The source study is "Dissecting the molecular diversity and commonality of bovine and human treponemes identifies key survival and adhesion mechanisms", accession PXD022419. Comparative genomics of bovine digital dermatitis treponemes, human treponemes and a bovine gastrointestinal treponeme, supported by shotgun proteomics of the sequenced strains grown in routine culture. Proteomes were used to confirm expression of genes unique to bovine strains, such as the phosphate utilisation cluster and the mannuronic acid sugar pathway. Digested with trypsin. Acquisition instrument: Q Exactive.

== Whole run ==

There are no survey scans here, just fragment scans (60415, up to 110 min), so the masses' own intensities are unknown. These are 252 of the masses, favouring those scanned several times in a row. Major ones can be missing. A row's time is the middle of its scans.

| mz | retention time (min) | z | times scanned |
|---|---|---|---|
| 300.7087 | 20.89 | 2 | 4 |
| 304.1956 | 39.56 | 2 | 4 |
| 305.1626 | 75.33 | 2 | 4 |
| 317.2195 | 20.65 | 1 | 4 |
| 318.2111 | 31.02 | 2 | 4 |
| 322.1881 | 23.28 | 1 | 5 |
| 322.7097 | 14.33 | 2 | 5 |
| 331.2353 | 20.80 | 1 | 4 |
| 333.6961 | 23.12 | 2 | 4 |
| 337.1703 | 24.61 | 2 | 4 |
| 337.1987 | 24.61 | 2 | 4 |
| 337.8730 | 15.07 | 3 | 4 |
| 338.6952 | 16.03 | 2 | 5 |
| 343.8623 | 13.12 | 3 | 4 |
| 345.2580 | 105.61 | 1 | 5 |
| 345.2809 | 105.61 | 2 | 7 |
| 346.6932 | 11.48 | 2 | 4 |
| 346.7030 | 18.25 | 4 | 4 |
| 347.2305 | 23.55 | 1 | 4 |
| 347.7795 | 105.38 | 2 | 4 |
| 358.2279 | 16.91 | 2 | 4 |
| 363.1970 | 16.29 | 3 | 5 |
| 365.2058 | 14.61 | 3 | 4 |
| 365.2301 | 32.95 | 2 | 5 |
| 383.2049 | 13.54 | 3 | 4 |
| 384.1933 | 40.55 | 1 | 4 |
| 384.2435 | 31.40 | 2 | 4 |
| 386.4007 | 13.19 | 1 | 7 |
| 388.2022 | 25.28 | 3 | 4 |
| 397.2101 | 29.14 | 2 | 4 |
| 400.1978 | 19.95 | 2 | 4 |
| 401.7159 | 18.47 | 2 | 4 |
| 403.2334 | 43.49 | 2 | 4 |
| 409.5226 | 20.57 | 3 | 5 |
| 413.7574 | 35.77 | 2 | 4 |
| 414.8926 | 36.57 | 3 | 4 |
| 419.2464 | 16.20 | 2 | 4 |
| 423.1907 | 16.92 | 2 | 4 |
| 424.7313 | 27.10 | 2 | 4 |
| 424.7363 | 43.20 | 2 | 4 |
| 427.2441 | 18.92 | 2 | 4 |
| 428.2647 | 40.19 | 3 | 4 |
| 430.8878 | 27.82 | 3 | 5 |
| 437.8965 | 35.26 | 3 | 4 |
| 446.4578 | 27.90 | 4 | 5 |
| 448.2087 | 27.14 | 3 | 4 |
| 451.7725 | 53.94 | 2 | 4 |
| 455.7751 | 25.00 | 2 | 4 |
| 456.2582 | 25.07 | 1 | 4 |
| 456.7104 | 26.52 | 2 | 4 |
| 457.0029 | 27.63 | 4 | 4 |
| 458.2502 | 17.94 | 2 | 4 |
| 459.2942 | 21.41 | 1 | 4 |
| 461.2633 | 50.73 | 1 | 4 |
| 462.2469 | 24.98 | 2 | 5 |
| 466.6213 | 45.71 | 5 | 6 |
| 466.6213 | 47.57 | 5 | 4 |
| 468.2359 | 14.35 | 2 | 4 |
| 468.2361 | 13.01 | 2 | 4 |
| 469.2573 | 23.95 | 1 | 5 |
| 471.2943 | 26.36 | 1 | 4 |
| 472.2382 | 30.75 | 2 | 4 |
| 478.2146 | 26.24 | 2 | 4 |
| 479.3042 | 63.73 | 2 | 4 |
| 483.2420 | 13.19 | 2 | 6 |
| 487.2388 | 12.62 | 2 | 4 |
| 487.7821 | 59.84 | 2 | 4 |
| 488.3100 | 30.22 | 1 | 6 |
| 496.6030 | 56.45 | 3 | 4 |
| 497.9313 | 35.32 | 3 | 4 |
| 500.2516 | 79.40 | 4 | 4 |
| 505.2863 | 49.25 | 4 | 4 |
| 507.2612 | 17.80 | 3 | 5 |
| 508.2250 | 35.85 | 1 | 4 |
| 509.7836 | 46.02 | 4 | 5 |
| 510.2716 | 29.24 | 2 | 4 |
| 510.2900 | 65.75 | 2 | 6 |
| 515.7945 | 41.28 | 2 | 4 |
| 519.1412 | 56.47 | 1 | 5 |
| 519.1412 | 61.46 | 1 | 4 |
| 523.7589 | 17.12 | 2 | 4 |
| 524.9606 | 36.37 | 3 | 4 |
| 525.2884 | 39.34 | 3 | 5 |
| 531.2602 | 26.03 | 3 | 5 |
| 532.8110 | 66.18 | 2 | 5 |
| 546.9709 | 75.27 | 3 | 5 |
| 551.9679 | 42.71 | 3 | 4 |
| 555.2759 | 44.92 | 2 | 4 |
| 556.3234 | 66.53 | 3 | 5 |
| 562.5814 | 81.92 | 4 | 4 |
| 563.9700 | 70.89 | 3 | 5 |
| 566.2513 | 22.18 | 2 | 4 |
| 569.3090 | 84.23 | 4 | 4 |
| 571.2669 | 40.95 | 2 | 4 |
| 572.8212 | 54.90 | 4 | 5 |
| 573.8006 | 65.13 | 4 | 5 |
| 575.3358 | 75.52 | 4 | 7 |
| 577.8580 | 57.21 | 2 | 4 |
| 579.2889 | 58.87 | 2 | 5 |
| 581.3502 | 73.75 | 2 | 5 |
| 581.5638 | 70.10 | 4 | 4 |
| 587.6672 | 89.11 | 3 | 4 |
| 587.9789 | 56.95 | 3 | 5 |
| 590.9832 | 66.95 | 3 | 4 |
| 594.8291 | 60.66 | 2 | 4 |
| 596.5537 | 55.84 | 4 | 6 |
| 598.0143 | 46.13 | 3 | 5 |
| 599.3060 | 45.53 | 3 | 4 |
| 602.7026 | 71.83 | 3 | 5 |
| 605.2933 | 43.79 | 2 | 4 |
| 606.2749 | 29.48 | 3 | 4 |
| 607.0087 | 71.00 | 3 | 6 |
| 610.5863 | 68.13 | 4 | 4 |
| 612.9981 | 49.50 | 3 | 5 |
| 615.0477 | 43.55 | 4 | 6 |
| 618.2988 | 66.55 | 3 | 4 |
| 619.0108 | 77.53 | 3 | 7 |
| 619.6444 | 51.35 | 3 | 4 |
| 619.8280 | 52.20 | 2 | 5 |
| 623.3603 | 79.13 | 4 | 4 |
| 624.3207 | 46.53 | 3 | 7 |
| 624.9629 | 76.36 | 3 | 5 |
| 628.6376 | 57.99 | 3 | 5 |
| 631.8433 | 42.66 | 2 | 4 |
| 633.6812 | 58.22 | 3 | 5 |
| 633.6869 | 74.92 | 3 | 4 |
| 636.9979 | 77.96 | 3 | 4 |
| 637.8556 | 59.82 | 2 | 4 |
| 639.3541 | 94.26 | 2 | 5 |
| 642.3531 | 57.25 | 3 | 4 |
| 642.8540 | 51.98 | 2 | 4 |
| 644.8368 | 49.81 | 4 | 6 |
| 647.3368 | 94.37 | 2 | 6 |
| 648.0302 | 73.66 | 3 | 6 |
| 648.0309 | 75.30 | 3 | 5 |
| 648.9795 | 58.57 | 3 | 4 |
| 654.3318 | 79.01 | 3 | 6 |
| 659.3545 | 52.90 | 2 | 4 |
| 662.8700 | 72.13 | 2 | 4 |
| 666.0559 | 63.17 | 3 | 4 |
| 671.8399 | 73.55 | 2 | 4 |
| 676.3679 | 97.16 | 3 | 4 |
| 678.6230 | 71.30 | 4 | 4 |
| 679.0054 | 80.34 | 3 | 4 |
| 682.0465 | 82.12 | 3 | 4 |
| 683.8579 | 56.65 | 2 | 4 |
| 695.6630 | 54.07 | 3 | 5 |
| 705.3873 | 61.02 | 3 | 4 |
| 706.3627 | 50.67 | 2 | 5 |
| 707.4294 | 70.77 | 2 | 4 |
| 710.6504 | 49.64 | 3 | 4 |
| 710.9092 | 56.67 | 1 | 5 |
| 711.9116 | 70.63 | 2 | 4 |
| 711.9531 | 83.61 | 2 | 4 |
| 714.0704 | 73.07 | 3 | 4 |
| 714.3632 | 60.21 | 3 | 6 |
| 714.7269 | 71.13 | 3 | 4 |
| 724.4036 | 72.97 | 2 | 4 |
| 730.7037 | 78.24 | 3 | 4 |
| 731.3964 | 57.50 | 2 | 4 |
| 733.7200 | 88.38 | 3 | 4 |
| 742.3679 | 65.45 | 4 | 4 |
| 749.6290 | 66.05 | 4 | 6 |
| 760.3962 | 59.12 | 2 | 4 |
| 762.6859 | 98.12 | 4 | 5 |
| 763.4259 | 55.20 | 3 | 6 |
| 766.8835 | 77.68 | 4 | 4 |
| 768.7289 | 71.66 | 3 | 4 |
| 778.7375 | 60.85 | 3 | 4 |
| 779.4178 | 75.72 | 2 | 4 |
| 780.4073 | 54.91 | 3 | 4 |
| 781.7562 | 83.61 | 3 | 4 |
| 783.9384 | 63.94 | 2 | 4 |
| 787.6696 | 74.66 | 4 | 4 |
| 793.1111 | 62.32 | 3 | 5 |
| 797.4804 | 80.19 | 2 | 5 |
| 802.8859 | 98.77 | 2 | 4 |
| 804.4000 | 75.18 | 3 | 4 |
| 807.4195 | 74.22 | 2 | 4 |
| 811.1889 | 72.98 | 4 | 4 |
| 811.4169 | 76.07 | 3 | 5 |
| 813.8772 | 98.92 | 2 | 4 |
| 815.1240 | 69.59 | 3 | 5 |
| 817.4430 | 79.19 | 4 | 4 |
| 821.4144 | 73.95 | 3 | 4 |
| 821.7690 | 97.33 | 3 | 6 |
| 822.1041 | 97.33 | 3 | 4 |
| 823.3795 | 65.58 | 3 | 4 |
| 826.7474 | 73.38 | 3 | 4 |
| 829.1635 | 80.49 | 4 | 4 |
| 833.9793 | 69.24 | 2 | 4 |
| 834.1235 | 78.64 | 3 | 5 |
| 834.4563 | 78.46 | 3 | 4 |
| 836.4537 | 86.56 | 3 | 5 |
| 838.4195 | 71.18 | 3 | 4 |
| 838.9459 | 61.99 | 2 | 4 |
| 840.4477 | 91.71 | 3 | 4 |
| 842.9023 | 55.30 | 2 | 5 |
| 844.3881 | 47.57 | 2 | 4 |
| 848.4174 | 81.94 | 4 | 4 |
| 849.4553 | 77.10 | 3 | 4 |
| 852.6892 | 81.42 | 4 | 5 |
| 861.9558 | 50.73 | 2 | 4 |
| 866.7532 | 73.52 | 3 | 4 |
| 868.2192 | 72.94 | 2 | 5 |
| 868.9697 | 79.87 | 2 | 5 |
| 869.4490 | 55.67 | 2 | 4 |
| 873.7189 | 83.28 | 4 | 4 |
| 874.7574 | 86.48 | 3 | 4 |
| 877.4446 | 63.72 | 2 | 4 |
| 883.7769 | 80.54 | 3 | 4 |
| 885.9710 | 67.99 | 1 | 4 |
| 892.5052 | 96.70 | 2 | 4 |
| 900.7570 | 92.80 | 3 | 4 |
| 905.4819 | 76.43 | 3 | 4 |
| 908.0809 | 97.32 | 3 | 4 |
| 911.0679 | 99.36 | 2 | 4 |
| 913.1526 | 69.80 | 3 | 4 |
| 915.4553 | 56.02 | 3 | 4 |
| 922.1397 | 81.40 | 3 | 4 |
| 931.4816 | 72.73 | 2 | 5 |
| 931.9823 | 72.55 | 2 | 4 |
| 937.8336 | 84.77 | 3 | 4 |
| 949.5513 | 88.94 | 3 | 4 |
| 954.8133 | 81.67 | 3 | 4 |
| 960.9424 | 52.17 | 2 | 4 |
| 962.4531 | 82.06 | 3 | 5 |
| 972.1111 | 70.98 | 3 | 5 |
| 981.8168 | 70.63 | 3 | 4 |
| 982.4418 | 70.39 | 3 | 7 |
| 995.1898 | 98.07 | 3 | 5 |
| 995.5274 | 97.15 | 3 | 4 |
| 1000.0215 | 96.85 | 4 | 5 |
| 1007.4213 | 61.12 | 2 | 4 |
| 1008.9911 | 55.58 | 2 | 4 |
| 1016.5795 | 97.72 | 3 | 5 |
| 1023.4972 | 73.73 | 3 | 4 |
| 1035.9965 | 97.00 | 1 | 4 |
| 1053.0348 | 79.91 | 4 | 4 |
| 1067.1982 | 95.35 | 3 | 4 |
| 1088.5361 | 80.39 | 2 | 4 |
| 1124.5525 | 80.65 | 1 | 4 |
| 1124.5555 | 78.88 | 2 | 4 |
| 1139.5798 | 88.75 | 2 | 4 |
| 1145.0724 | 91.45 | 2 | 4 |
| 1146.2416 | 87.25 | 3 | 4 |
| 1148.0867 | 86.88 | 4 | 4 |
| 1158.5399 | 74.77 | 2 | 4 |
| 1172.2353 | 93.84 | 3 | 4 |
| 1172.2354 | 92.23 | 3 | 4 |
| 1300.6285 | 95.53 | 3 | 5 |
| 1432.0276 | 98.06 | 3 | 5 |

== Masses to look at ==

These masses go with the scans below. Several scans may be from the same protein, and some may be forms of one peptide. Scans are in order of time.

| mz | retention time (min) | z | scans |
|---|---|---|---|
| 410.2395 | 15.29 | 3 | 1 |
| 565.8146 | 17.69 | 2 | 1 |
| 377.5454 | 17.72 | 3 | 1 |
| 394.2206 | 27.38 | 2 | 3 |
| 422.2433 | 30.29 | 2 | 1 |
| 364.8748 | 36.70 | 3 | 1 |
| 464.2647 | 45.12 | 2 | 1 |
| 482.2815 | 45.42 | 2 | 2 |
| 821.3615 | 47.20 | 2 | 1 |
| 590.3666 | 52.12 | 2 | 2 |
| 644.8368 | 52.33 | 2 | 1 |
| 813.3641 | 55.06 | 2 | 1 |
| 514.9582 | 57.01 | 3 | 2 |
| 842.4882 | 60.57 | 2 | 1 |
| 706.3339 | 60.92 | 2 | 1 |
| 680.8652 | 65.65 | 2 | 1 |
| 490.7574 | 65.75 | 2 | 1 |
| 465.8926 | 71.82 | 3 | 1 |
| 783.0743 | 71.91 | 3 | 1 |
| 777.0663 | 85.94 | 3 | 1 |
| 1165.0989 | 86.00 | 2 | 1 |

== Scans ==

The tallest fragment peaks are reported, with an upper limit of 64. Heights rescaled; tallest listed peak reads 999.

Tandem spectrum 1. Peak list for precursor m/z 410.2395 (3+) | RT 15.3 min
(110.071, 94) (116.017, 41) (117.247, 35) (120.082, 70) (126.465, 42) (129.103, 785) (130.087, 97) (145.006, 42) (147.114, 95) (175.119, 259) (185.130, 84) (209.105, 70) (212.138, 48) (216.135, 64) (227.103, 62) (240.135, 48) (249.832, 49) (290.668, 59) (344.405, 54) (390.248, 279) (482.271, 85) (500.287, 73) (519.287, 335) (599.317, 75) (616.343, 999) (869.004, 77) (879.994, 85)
Peak annotations:
  175.119 y1 +R
  390.248 y3 +SK
  519.287 y4 +E
  616.343 y5 +P
  500.287 b5
  599.317 y5-NH3
  240.135 b2-NH3
  482.271 b5-H2O
  216.135 SK internal
  227.103 PE internal
Interpretation: KQAATLPESKR (almost certain)
Protein: Manganese transporter (troA, A0A0B7GTA8, Treponema phagedenis)

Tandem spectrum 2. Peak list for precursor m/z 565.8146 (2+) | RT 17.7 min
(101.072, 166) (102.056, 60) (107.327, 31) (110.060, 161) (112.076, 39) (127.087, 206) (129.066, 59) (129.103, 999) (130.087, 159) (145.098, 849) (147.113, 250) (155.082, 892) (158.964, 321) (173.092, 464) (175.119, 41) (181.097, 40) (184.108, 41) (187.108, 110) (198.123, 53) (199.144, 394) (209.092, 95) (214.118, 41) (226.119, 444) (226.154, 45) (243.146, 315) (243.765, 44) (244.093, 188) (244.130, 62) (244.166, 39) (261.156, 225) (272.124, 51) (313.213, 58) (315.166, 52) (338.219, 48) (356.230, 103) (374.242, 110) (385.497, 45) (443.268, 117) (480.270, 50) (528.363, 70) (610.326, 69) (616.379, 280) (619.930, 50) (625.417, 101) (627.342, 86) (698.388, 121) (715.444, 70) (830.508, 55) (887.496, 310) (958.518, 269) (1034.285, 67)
Peak annotations:
  147.113 y1 +K
  261.156 y2 +N
  374.242 y3 +L
  616.379 y5 +NK
  715.444 y6 +V
  887.496 y8 +GD
  173.092 b2 +AT
  244.130 b3 +A
  129.103 y1-H2O
  130.087 y1-NH3
  243.146 y2-H2O
  356.230 y3-H2O
  155.082 b2-H2O
  226.119 b3-H2O
  145.098 a2
  101.072 AG-CO internal
  129.066 AG internal
  214.118 VN internal
  244.093 AGD internal
  272.124 GDV internal
Interpretation: ATAGDVNKLNK (almost certain)
Protein: Manganese transporter (troA, A0A0B7GTA8, Treponema phagedenis)

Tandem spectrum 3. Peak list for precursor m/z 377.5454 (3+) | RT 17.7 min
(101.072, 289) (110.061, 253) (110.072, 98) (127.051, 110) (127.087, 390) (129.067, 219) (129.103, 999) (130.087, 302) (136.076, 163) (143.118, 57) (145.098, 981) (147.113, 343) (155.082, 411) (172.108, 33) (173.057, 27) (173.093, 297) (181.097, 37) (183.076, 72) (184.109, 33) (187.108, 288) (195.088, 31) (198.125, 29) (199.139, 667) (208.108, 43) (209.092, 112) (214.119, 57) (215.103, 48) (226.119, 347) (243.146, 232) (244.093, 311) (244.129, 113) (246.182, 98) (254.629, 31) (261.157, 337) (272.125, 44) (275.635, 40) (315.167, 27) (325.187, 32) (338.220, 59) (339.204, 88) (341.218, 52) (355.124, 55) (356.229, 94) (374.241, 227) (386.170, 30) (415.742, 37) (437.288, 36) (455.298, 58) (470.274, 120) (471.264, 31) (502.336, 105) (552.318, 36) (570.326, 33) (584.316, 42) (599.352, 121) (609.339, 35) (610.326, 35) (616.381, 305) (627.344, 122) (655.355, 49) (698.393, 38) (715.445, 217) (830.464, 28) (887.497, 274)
Same neutral mass as scan 2, at another charge and at about the same time. The peaks in common include scan 2's b2, b3, y1, y2, y3, y5, y6 and y8.
Peak annotations:
  147.113 y1 +K
  261.157 y2 +N
  374.241 y3 +L
  502.336 y4 +K
  616.381 y5 +N
  715.445 y6 +V
  415.742 y7++ +D
  887.497 y8 +G
  173.093 b2 +AT
  244.129 b3 +A
  129.103 y1-H2O
  130.087 y1-NH3
  243.146 y2-H2O
  356.229 y3-H2O
  599.352 y5-NH3
  155.082 b2-H2O
  226.119 b3-H2O
  145.098 a2
  101.072 AG-CO internal
  129.067 AG internal
  173.057 GD internal
  187.108 DV-CO internal
  214.119 VN internal
  215.103 DV internal
  244.093 AGD internal
  272.125 GDV internal
  386.170 GDVN internal
  455.298 VNKL internal
  470.274 NKLN internal
Interpretation: ATAGDVNKLNK (almost certain)
Protein: Manganese transporter (troA, A0A0B7GTA8, Treponema phagedenis)

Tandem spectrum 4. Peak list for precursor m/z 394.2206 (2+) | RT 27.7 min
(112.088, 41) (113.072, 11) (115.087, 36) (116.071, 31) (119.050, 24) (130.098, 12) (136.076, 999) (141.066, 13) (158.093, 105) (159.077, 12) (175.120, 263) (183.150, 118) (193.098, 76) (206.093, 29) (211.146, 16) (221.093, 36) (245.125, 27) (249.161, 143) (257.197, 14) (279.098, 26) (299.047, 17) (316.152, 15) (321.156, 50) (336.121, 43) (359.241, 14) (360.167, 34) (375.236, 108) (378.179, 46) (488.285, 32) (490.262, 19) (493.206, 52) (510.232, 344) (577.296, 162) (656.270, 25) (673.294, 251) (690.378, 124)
Peak annotations:
  175.120 y1 +R
  375.236 y3 +LS
  490.262 y4 +D
  577.296 y5 +S
  690.378 y6 +L
  211.146 b2 +PL
  158.093 y1-NH3
  245.125 y2-NH3
  183.150 a2
  316.152 LSD internal
  112.088 imm. R-NH3
Interpretation: PLSDLSR (highly likely)

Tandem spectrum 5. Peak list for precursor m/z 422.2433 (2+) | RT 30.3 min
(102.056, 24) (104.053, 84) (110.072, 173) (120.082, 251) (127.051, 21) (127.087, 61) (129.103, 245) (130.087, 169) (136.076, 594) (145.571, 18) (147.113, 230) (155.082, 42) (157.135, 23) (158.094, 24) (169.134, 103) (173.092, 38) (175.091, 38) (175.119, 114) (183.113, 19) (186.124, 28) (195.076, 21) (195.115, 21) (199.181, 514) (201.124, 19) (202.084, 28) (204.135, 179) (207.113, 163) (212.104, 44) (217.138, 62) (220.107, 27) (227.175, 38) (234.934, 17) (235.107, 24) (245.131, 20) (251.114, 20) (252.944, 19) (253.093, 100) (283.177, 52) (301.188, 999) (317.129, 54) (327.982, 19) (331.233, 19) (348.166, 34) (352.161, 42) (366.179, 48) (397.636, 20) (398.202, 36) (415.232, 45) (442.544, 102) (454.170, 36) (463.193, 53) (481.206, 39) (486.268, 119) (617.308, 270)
Peak annotations:
  147.113 y1 +K
  204.135 y2 +G
  301.188 y3 +P
  415.232 y4 +N
  486.268 y5 +A
  617.308 y6 +M
  227.175 b2 +LL
  129.103 y1-H2O
  130.087 y1-NH3
  186.124 y2-H2O
  283.177 y3-H2O
  398.202 y4-NH3
  199.181 a2
  127.087 PG-CO internal
  155.082 PG internal
  212.104 NP internal
  217.138 LM-CO internal
  245.131 LM internal
  317.129 MAN internal
  104.053 imm. M
Interpretation: LLMANPGK (almost certain)
Protein: Uncharacterized protein (FUT82_06750, A0A0B7GW28, Treponema phagedenis)

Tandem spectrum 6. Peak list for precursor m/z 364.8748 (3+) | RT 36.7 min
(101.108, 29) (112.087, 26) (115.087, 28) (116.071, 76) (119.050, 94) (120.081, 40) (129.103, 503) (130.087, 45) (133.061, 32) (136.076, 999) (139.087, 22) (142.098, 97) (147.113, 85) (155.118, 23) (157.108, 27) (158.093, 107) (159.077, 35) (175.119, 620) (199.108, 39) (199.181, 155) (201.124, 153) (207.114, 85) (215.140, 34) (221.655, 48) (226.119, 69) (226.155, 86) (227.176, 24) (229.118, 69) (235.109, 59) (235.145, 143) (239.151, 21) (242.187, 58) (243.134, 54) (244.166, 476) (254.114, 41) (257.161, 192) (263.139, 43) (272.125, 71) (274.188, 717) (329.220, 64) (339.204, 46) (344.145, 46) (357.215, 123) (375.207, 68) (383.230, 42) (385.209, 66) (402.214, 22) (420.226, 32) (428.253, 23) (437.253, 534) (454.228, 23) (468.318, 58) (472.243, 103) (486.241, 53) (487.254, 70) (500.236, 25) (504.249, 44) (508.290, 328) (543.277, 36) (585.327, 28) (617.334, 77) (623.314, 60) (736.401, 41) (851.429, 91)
Peak annotations:
  175.119 y1 +R
  274.188 y2 +V
  437.253 y3 +Y
  508.290 y4 +A
  623.314 y5 +D
  736.401 y6 +L
  851.429 y7 +D
  242.187 b2 +LK
  357.215 b3 +D
  585.327 b5 +LD
  157.108 y1-H2O
  158.093 y1-NH3
  257.161 y2-NH3
  420.226 y3-NH3
  339.204 b3-H2O
  329.220 a3
  201.124 DL-CO internal
  207.114 AY-CO internal
  229.118 DL internal
  235.109 AY internal
  235.145 YV-CO internal
  263.139 YV internal
  344.145 DLD internal
  472.243 KDLD internal
  101.108 imm. K
  112.087 imm. R-NH3
  136.076 imm. Y
Interpretation: LKDLDAYVR (almost certain)
Protein: Manganese transporter (troA, A0A0B7GTA8, Treponema phagedenis)

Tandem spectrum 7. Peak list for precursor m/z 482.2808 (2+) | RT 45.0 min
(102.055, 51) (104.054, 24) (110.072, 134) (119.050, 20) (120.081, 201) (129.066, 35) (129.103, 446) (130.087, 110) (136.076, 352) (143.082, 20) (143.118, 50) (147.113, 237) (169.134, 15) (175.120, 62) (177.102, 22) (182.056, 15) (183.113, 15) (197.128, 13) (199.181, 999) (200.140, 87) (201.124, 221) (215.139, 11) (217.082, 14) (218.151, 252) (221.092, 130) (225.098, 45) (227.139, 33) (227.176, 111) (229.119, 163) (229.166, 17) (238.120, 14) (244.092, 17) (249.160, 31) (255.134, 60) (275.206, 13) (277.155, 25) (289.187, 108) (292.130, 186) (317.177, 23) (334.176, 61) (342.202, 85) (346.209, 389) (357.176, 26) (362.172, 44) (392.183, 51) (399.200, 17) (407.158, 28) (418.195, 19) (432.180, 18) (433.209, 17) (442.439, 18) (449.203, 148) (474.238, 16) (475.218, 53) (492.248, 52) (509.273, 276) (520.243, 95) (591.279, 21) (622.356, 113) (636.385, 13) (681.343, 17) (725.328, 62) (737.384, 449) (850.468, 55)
Peak annotations:
  147.113 y1 +K
  218.151 y2 +A
  622.356 y6
  737.384 y7 +D
  850.468 y8 +L
  227.176 b2 +LL
  342.202 b3 +D
  129.103 y1-H2O
  130.087 y1-NH3
  200.140 y2-H2O
  201.124 y2-NH3
  199.181 a2
  229.119 LD internal
  120.081 imm. F
Interpretation: LLDGSIFAK (almost certain)
Protein: CvpA (TPE_2586, S6A239, Treponema pedis)

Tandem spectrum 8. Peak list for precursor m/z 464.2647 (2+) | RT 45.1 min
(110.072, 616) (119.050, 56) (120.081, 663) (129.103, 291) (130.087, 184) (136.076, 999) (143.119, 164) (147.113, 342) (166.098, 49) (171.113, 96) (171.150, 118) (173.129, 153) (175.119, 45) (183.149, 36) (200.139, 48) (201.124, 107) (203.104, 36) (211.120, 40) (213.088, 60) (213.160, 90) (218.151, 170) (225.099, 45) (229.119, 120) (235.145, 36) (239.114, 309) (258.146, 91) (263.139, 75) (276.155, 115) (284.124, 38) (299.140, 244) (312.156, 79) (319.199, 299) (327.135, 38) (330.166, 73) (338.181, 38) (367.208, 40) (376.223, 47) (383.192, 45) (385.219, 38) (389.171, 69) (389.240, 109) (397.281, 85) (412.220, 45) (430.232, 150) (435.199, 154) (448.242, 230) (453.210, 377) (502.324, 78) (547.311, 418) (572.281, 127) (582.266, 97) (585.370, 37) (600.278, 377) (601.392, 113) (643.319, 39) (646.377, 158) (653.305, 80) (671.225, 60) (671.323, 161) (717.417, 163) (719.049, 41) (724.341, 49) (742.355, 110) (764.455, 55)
Peak annotations:
  147.113 y1 +K
  276.155 y2 +E
  389.240 y3 +L
  502.324 y4 +L
  601.392 y5 +V
  764.455 y6 +Y
  327.135 b2 +YY
  129.103 y1-H2O
  130.087 y1-NH3
  258.146 y2-H2O
  299.140 a2
  376.223 YVL internal
  136.076 imm. Y
Interpretation: YYVLLEK (almost certain)
Protein: Uncharacterized protein (FUT82_06750, A0A0B7GW28, Treponema phagedenis)
Likely also present: HTVDFAAVVETAK [z=3] - y2 218.151, b2 239.114, y3 319.199, b3 338.181, y4 448.242, b4 453.210, y5 547.311, b5 600.278, y6 646.377, y7 717.417, b7 742.355

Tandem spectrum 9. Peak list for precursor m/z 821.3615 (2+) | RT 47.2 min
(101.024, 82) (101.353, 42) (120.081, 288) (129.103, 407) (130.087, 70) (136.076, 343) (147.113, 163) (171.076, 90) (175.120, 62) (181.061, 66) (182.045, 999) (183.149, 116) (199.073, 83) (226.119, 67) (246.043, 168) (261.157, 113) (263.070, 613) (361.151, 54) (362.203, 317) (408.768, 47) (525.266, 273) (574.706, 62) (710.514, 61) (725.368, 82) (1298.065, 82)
Peak annotations:
  147.113 y1 +K
  261.157 y2 +N
  362.203 y3 +T
  525.266 y4 +Y
  263.070 b2 +DM[+15.9949]
  129.103 y1-H2O
  130.087 y1-NH3
  199.073 b2-CH4SO
  120.081 imm. F
  136.076 imm. Y
Interpretation: DM[+15.9949]FTENYTVYTNK (highly likely)
Protein: Manganese transporter (troA, A0A0B7GTA8, Treponema phagedenis)

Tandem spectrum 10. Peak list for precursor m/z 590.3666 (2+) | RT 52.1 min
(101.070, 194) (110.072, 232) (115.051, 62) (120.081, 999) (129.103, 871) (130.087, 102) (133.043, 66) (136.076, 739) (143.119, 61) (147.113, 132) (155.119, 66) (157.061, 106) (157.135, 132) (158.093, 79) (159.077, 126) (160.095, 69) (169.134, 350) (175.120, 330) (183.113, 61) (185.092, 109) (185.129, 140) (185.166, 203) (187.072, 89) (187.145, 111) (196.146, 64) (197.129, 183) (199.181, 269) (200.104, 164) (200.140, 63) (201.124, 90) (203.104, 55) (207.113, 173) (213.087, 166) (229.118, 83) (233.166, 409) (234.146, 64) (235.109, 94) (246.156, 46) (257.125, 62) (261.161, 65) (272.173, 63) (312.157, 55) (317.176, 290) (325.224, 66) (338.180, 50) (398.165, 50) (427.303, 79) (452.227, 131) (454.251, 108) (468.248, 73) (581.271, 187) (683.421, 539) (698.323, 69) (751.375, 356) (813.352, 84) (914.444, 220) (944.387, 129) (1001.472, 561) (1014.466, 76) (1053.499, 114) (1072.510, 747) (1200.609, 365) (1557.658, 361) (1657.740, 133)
Peak annotations:
  175.120 y1 +R
  246.156 y2 +A
  683.421 y7
  185.129 b2 +AL
  158.093 y1-NH3
  157.135 a2
  101.070 imm. Q
Interpretation: ALAQIPVIGAAR (about even)
Protein: D-alanyl-D-alanine carboxypeptidase (FUT82_10900, A0A0B7GT13, Treponema phagedenis), if the peptide is right
Likely also present: IFDPVKASYGIENYR [z=3] - b2 261.161, y2 338.180, y3 452.227, y4 581.271, y6 751.375, y8 1001.472, y9 1072.510

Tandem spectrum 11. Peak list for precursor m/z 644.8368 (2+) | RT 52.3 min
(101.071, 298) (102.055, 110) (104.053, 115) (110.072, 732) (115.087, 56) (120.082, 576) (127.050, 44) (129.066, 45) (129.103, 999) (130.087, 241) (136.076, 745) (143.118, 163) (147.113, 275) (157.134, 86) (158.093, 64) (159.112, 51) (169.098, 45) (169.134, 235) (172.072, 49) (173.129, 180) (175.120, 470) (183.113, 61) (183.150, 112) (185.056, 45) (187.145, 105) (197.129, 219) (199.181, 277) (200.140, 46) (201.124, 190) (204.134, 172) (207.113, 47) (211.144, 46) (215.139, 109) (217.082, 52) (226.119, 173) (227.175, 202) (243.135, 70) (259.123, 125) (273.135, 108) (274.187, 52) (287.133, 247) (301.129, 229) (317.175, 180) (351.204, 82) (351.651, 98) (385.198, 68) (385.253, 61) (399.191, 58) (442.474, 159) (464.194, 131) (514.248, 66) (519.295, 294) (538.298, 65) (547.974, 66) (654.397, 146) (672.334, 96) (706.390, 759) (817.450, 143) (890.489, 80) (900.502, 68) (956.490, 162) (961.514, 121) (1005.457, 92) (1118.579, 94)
Peak annotations: nothing assigned
Interpretation: unassigned

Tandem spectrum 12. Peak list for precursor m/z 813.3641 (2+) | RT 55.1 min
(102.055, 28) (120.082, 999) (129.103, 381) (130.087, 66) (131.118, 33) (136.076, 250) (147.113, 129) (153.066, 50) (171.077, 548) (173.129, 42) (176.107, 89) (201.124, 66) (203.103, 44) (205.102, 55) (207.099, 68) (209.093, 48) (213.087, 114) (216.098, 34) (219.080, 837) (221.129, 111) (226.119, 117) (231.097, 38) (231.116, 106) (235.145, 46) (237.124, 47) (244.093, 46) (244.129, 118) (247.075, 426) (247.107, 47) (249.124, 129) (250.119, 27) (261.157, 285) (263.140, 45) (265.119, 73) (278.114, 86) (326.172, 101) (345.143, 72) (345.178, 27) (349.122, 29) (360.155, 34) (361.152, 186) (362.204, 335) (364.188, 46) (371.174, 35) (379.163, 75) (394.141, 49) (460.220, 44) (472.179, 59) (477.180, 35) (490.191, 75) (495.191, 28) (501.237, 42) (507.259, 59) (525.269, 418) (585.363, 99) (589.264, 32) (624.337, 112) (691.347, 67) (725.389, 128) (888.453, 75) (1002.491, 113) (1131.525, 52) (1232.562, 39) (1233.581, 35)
Against scan 9, the neutral mass is about 15.99 Da lighter. Recurring here: that scan's y1, y2, y3 and y4. Moved by the same mass: scan 9's b2 to 247.075.
Peak annotations:
  147.113 y1 +K
  261.157 y2 +N
  362.204 y3 +T
  525.269 y4 +Y
  624.337 y5 +V
  725.389 y6 +T
  888.453 y7 +Y
  1002.491 y8 +N
  1131.525 y9 +E
  247.075 b2 +DM
  394.141 b3 +F
  495.191 b4 +T
  129.103 y1-H2O
  130.087 y1-NH3
  244.129 y2-NH3
  345.178 y3-NH3
  507.259 y4-H2O
  477.180 b4-H2O
  219.080 a2
  173.129 TV-CO internal
  201.124 TV internal
  203.103 TE-CO internal
  213.087 TE-H2O internal
  216.098 TN internal
  221.129 FT-CO internal
  231.097 TE internal
  235.145 VY-CO internal
  237.124 YT-CO internal
  244.093 EN internal
  247.107 YT-H2O internal
  249.124 FT internal
  250.119 NY-CO internal
  263.140 VY internal
  265.119 YT internal
  278.114 NY internal
  345.143 TEN internal
  361.152 NYT-H2O internal
  364.188 YTV internal
  379.163 NYT internal
  102.055 imm. E
  120.082 imm. F
  136.076 imm. Y
Interpretation: DMFTENYTVYTNK (almost certain)
Protein: Manganese transporter (troA, A0A0B7GTA8, Treponema phagedenis)

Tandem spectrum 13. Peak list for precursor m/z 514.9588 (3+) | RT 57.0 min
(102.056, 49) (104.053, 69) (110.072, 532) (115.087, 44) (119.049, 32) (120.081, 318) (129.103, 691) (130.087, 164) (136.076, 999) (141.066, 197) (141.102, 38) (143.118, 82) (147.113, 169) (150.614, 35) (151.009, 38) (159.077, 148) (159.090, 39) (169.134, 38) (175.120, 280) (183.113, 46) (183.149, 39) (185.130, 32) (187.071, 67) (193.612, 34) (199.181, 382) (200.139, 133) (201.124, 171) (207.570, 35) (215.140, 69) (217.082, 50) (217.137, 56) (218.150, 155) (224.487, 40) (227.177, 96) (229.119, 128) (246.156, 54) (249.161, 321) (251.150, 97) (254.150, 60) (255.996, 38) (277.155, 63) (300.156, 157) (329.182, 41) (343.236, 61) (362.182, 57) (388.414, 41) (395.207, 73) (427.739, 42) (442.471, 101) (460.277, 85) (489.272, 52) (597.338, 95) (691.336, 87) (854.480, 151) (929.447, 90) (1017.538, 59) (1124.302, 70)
Peak annotations:
  147.113 y1 +K
  218.150 y2 +A
  460.277 y4 +LE
  597.338 y5 +H
  854.480 y8 +SGL
  427.739 y8++
  1017.538 y9 +Y
  187.071 b2 +AD
  300.156 b3 +L
  129.103 y1-H2O
  130.087 y1-NH3
  200.139 y2-H2O
  201.124 y2-NH3
  329.182 y3-H2O
  159.077 a2
  199.181 LI-CO internal
  227.177 LI internal
  229.119 DL internal
  249.161 LY-CO internal
  251.150 LH internal
  277.155 LY internal
  395.207 SGLH internal
  102.056 imm. E
  110.072 imm. H
  136.076 imm. Y
Interpretation: ADLILYSGLHLEAK (almost certain)
Protein: Manganese transporter (troA, A0A0B7GTA8, Treponema phagedenis)

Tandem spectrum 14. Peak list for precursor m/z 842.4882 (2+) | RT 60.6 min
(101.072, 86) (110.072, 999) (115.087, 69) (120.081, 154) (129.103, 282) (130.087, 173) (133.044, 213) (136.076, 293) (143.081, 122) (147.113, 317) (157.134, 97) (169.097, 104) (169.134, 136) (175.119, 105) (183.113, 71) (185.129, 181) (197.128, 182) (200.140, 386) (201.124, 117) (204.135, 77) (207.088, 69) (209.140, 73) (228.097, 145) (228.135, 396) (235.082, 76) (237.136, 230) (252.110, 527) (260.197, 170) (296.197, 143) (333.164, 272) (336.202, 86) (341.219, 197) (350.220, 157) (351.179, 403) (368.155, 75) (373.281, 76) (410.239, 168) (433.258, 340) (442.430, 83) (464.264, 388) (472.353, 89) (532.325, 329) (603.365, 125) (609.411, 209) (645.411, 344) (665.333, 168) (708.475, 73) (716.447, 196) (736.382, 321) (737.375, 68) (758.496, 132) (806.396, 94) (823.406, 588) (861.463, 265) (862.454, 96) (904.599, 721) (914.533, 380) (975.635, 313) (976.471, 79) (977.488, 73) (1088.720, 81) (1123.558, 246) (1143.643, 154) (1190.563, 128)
Peak annotations:
  147.113 y1 +K
  204.135 y2 +G
  914.533 y9
  1143.643 y11 +TQ
  228.135 b2 +NL
  341.219 b3 +I
  129.103 y1-H2O
  130.087 y1-NH3
  410.239 b4-H2O
  200.140 a2
  101.072 imm. Q
Interpretation: NLISITQPATNTLLGK (highly likely)
Protein: D-alanyl-D-alanine carboxypeptidase (FUT82_10900, A0A0B7GT13, Treponema phagedenis)

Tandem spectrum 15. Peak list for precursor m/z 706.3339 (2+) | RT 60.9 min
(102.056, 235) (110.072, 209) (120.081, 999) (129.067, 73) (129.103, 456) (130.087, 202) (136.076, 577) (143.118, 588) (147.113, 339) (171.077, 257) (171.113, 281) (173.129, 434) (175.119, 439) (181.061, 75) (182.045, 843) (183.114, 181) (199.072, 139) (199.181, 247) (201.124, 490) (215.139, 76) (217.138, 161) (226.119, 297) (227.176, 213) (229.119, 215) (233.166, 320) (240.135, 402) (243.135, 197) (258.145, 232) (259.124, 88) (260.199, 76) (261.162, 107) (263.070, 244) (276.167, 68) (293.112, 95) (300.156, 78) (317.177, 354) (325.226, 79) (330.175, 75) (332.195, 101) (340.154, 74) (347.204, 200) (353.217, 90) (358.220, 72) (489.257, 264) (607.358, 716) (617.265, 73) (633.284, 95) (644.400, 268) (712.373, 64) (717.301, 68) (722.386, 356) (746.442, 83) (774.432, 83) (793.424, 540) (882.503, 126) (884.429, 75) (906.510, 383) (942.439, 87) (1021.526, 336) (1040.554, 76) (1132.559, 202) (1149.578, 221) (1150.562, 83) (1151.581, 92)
Peak annotations:
  175.119 y1 +R
  276.167 y2 +T
  347.204 y3 +A
  607.358 y5 +FI
  722.386 y6 +D
  793.424 y7 +A
  906.510 y8 +L
  1021.526 y9 +D
  263.070 b2 +DM[+15.9949]
  330.175 y3-NH3
  1132.559 y10-NH3
  199.072 b2-CH4SO
  300.156 DLA internal
  332.195 FIA internal
  120.081 imm. F
Interpretation: DM[+15.9949]QDLADFIATR (almost certain)
Protein: Manganese transporter (troA, A0A0B7GTA8, Treponema phagedenis)

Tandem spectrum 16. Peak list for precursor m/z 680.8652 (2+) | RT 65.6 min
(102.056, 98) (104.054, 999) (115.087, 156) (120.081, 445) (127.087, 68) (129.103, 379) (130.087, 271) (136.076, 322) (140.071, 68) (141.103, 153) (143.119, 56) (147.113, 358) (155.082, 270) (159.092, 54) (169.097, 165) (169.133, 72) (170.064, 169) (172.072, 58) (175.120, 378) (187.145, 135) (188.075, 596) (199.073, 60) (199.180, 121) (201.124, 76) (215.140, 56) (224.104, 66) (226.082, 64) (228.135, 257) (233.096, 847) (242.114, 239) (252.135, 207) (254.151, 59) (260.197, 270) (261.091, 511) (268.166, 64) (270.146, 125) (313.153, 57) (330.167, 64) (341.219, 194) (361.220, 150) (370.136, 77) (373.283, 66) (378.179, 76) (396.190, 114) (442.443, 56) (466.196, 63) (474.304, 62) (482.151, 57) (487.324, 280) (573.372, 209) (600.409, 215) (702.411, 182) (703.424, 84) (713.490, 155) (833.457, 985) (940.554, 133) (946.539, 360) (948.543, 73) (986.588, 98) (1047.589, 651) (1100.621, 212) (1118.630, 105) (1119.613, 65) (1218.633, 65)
Peak annotations:
  147.113 y1 +K
  260.197 y2 +L
  373.283 y3 +L
  487.324 y4 +N
  600.409 y5 +L
  713.490 y6 +L
  986.588 y9 +GSE
  1100.621 y10 +N
  261.091 b2 +ME
  129.103 y1-H2O
  130.087 y1-NH3
  233.096 a2
  330.167 SEL internal
  341.219 LLN internal
  102.056 imm. E
  104.054 imm. M
Interpretation: MENGSELLNLLK (almost certain)
Protein: Uncharacterized protein (FUT82_06750, A0A0B7GW28, Treponema phagedenis)
Likely also present: SGPATIMEVLSVR [z=2] - y1 175.120, b3 242.114, b4 313.153, y3 361.220, y4 474.304, y5 573.372, y6 702.411, y7 833.457, y8 946.539, y9 1047.589, y10 1118.630

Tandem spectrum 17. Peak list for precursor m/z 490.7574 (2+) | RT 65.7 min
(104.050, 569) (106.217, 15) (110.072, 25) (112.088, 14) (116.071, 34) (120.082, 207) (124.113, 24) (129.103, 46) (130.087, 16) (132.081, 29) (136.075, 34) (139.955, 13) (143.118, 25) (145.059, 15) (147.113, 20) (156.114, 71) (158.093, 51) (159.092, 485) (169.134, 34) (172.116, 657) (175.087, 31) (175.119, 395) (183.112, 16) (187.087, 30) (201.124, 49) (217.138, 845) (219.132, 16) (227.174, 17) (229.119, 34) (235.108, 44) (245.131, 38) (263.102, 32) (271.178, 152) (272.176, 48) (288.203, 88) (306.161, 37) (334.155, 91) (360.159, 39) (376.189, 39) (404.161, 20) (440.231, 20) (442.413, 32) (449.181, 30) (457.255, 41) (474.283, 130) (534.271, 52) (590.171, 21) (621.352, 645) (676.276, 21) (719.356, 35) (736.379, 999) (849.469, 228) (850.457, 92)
Peak annotations:
  175.119 y1 +R
  288.203 y2 +I
  474.283 y3 +W
  621.352 y4 +F
  736.379 y5 +D
  849.469 y6 +L
  245.131 b2 +ML
  360.159 b3 +D
  158.093 y1-NH3
  271.178 y2-NH3
  457.255 y3-NH3
  719.356 y5-NH3
  217.138 a2
  201.124 LD-CO internal
  229.119 LD internal
  235.108 DF-CO internal
  263.102 DF internal
  306.161 FW-CO internal
  334.155 FW internal
  376.189 LDF internal
  449.181 DFW internal
  112.088 imm. R-NH3
  120.082 imm. F
  159.092 imm. W
Interpretation: MLDFWIR (almost certain)
Protein: Helix-turn-helix transcriptional regulator (FUT82_02545, A0AAE6ITD1, Treponema phagedenis)

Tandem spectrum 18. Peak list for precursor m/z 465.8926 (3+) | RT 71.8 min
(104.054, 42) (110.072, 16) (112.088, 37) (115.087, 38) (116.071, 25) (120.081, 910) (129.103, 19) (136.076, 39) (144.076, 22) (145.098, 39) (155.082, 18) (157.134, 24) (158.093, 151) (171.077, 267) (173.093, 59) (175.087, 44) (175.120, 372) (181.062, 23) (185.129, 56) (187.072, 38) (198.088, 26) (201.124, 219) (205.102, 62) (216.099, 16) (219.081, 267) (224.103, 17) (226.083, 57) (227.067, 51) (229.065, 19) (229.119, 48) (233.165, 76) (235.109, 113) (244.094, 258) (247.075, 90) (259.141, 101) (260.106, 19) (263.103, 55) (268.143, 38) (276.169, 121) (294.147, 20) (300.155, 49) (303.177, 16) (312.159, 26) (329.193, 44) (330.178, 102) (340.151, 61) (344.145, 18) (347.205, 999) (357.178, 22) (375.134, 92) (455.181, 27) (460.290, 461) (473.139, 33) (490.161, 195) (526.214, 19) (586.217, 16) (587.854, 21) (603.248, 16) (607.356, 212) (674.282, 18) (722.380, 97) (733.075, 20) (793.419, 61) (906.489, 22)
Against scan 15, this peptide measures about 16.00 Da lighter. Recurring here: that scan's y1, y2, y3, y5, y6 and y7. Shifted by that mass: scan 15's b2 to 247.075.
Peak annotations:
  175.120 y1 +R
  276.169 y2 +T
  347.205 y3 +A
  460.290 y4 +I
  607.356 y5 +F
  722.380 y6 +D
  793.419 y7 +A
  247.075 b2 +DM
  375.134 b3 +Q
  490.161 b4 +D
  603.248 b5 +L
  674.282 b6 +A
  158.093 y1-NH3
  259.141 y2-NH3
  329.193 y3-H2O
  330.178 y3-NH3
  229.065 b2-H2O
  473.139 b4-NH3
  586.217 b5-NH3
  219.081 a2
  145.098 AT-CO internal
  155.082 AT-H2O internal
  157.134 LA-CO internal
  173.093 AT internal
  185.129 LA internal
  187.072 AD internal
  201.124 DL-CO internal
  216.099 QD-CO internal
  229.119 DL internal
  235.109 DF-CO internal
  244.094 QD internal
  260.106 MQ internal
  263.103 DF internal
  300.155 DLA internal
  357.178 QDL internal
  104.054 imm. M
  112.088 imm. R-NH3
  120.081 imm. F
Interpretation: DMQDLADFIATR (almost certain)
Protein: Manganese transporter (troA, A0A0B7GTA8, Treponema phagedenis)

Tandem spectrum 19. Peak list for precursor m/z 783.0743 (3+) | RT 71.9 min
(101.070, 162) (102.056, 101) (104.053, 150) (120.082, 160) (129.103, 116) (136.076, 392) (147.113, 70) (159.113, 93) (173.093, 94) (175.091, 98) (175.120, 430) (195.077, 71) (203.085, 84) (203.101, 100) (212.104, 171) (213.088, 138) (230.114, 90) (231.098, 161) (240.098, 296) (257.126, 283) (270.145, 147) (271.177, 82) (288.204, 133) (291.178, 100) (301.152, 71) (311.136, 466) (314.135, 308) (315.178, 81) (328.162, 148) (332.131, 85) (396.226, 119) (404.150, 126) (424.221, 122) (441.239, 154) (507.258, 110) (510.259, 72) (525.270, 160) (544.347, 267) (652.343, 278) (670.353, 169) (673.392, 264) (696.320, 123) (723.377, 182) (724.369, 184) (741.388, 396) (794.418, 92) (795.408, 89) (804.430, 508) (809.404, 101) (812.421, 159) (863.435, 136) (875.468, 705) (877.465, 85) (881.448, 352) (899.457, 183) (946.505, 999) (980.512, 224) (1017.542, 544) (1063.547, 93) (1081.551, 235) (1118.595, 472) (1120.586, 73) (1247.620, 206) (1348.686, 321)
Peak annotations:
  175.120 y1 +R
  288.204 y2 +I
  946.505 y8
  1017.542 y9 +A
  1118.595 y10 +T
  1348.686 y12 +TE
  257.126 b2 +QQ
  328.162 b3 +A
  441.239 b4 +L
  670.353 b6 +TQ
  741.388 b7 +A
  812.421 b8 +A
  899.457 b9 +S
  271.177 y2-NH3
  240.098 b2-NH3
  311.136 b3-NH3
  424.221 b4-NH3
  525.270 b5-NH3
  652.343 b6-H2O
  723.377 b7-H2O
  724.369 b7-NH3
  794.418 b8-H2O
  795.408 b8-NH3
  881.448 b9-H2O
  980.512 b10-H2O
  1081.551 b11-H2O
  101.070 a1
  173.093 TA internal
  203.101 TE-CO internal
  212.104 TQ-H2O internal
  213.088 TE-H2O internal
  230.114 TQ internal
  231.098 TE internal
  301.152 TQA internal
  102.056 imm. E
Interpretation: QQALTQAASVTETASTVEEIIR as its M+1 isotope (highly likely)
Protein: Methyl-accepting chemotaxis protein (TPE_1408, S5ZZV9, Treponema pedis)

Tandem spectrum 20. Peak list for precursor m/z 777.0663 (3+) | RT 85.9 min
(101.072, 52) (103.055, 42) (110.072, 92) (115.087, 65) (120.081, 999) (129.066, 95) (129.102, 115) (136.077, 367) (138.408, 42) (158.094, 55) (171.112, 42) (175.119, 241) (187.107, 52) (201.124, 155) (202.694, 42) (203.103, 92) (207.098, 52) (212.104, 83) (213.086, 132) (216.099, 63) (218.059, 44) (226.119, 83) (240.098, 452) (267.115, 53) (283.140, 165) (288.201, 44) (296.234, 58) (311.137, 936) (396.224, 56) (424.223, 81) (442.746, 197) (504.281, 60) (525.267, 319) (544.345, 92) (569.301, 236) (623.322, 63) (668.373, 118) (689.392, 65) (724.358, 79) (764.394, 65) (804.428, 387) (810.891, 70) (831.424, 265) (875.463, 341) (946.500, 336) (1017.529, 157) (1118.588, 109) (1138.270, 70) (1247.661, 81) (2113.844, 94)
Peak annotations:
  175.119 y1 +R
  288.201 y2 +I
  1118.588 y10
  1247.661 y11 +E
  240.098 b2 +[-17.0265]-QQ
  311.137 b3 +A
  424.223 b4 +L
  525.267 b5 +T
  724.358 b7 +QA
  158.094 y1-NH3
  212.104 a2
  283.140 a3
  396.224 a4
  101.072 imm. Q
Interpretation: [-17.0265]-QQALTQAASVTETASTVEEIIR (highly likely)
Protein: Methyl-accepting chemotaxis protein (TPE_1408, S5ZZV9, Treponema pedis)

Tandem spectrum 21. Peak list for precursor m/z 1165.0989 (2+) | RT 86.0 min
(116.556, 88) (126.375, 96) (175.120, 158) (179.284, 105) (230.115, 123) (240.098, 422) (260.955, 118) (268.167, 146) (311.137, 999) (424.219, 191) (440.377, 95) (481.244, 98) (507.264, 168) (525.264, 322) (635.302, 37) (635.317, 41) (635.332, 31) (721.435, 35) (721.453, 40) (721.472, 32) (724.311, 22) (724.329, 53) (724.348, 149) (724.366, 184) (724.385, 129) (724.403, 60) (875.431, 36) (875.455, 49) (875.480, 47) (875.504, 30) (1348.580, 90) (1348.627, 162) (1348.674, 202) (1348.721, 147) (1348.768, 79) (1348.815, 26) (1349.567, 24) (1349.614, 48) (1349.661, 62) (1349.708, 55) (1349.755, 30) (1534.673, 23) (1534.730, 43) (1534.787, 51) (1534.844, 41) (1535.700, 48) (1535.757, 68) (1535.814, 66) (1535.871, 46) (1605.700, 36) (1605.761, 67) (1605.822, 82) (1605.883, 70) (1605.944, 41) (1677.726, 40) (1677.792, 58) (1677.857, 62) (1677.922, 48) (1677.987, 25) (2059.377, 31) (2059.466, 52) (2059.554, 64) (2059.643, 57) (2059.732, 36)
Same neutral mass as scan 20, in a different charge state and at about the same time. Recurring here: that scan's b2, b3, b4, b5, b7 and y1.
Peak annotations:
  175.120 y1 +R
  1348.674 y12
  724.385 y13++ +V
  1534.787 y14 +S
  1605.822 y15 +A
  240.098 b2 +[-17.0265]-QQ
  311.137 b3 +A
  424.219 b4 +L
  525.264 b5 +T
  724.366 b7 +QA
  507.264 b5-H2O
  635.317 b6-H2O
  230.115 TQ internal
Interpretation: [-17.0265]-QQALTQAASVTETASTVEEIIR (highly likely)
Protein: Methyl-accepting chemotaxis protein (TPE_1408, S5ZZV9, Treponema pedis)

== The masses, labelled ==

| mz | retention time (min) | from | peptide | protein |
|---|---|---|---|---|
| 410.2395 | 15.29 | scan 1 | KQAATLPESKR | troA |
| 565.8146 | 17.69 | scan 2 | ATAGDVNKLNK | troA |
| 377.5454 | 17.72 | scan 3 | ATAGDVNKLNK | troA |
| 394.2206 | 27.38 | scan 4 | PLSDLSR | - |
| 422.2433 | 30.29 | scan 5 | LLMANPGK | Uncharacterized protein (A0A0B7GW28) |
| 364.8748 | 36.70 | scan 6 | LKDLDAYVR | troA |
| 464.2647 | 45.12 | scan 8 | YYVLLEK | Uncharacterized protein (A0A0B7GW28) |
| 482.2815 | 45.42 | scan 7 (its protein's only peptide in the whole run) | LLDGSIFAK | CvpA (S6A239) (rests on one peptide) |
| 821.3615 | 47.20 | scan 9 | DM[+15.9949]FTENYTVYTNK | troA |
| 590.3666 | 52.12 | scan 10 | ALAQIPVIGAAR (uncertain) | D-alanyl-D-alanine carboxypeptidase (A0A0B7GT13), if the peptide is right |
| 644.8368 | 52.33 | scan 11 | unassigned | - |
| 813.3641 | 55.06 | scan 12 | DMFTENYTVYTNK | troA |
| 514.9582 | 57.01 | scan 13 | ADLILYSGLHLEAK | troA |
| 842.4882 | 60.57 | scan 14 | NLISITQPATNTLLGK | D-alanyl-D-alanine carboxypeptidase (A0A0B7GT13) |
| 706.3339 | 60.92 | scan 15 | DM[+15.9949]QDLADFIATR | troA |
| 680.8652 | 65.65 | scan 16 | MENGSELLNLLK | Uncharacterized protein (A0A0B7GW28) |
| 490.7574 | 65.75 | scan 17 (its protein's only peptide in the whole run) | MLDFWIR | Helix-turn-helix transcriptional regulator (A0AAE6ITD1) (rests on one peptide) |
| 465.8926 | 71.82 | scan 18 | DMQDLADFIATR | troA |
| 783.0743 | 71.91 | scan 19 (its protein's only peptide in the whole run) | QQALTQAASVTETASTVEEIIR as its M+1 isotope | Methyl-accepting chemotaxis protein (S5ZZV9) (rests on one peptide) |
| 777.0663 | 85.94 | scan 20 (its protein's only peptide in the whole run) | [-17.0265]-QQALTQAASVTETASTVEEIIR | Methyl-accepting chemotaxis protein (S5ZZV9) (rests on one peptide) |
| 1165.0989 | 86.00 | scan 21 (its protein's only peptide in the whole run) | [-17.0265]-QQALTQAASVTETASTVEEIIR | Methyl-accepting chemotaxis protein (S5ZZV9) (rests on one peptide) |

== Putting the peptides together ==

- Scans 1, 2, 3, 6, 9, 12, 13, 15 and 18: 6 peptides of Manganese transporter (troA, A0A0B7GTA8, Treponema phagedenis). These scans cover residues 72-96, 161-193 and 229-240 of its 309 residues.
- Scans 5, 8 and 16: 3 peptides of Uncharacterized protein (FUT82_06750, A0A0B7GW28, Treponema phagedenis). These scans cover residues 1-12, 192-199 and 352-358 of its 623 residues.